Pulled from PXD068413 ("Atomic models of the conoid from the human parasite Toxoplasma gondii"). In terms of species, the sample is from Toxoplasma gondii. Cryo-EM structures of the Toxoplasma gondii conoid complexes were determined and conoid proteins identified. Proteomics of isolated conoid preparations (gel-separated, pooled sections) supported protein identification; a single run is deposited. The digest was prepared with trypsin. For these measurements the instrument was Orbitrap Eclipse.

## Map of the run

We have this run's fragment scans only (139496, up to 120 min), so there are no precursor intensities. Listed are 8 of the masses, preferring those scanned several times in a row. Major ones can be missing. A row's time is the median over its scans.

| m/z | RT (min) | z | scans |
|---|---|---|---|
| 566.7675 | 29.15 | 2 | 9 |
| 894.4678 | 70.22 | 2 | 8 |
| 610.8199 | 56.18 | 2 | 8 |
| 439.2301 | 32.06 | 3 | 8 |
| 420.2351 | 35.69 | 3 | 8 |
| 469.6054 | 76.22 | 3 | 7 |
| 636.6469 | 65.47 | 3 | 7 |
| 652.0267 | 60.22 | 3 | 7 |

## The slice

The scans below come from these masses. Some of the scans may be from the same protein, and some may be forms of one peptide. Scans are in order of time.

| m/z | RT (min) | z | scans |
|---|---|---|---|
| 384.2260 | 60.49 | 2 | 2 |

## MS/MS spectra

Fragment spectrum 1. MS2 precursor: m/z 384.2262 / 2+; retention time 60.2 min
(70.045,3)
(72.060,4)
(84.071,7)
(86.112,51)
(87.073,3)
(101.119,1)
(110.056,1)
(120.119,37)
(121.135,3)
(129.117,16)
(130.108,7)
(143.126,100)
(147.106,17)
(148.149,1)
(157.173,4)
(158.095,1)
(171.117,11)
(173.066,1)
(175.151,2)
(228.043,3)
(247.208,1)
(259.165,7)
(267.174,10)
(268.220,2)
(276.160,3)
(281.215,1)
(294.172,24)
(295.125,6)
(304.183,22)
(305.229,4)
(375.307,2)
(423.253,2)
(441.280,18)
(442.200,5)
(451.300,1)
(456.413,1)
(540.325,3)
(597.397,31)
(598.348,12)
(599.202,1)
Best hit: GLGVFFK 90%
Labelled peaks: b2 (171.117), y2 (294.172), y4 (540.325)

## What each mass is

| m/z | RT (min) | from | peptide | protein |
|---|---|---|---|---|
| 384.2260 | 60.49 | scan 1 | GLGVFFK | Lectin family protein (S8F149) |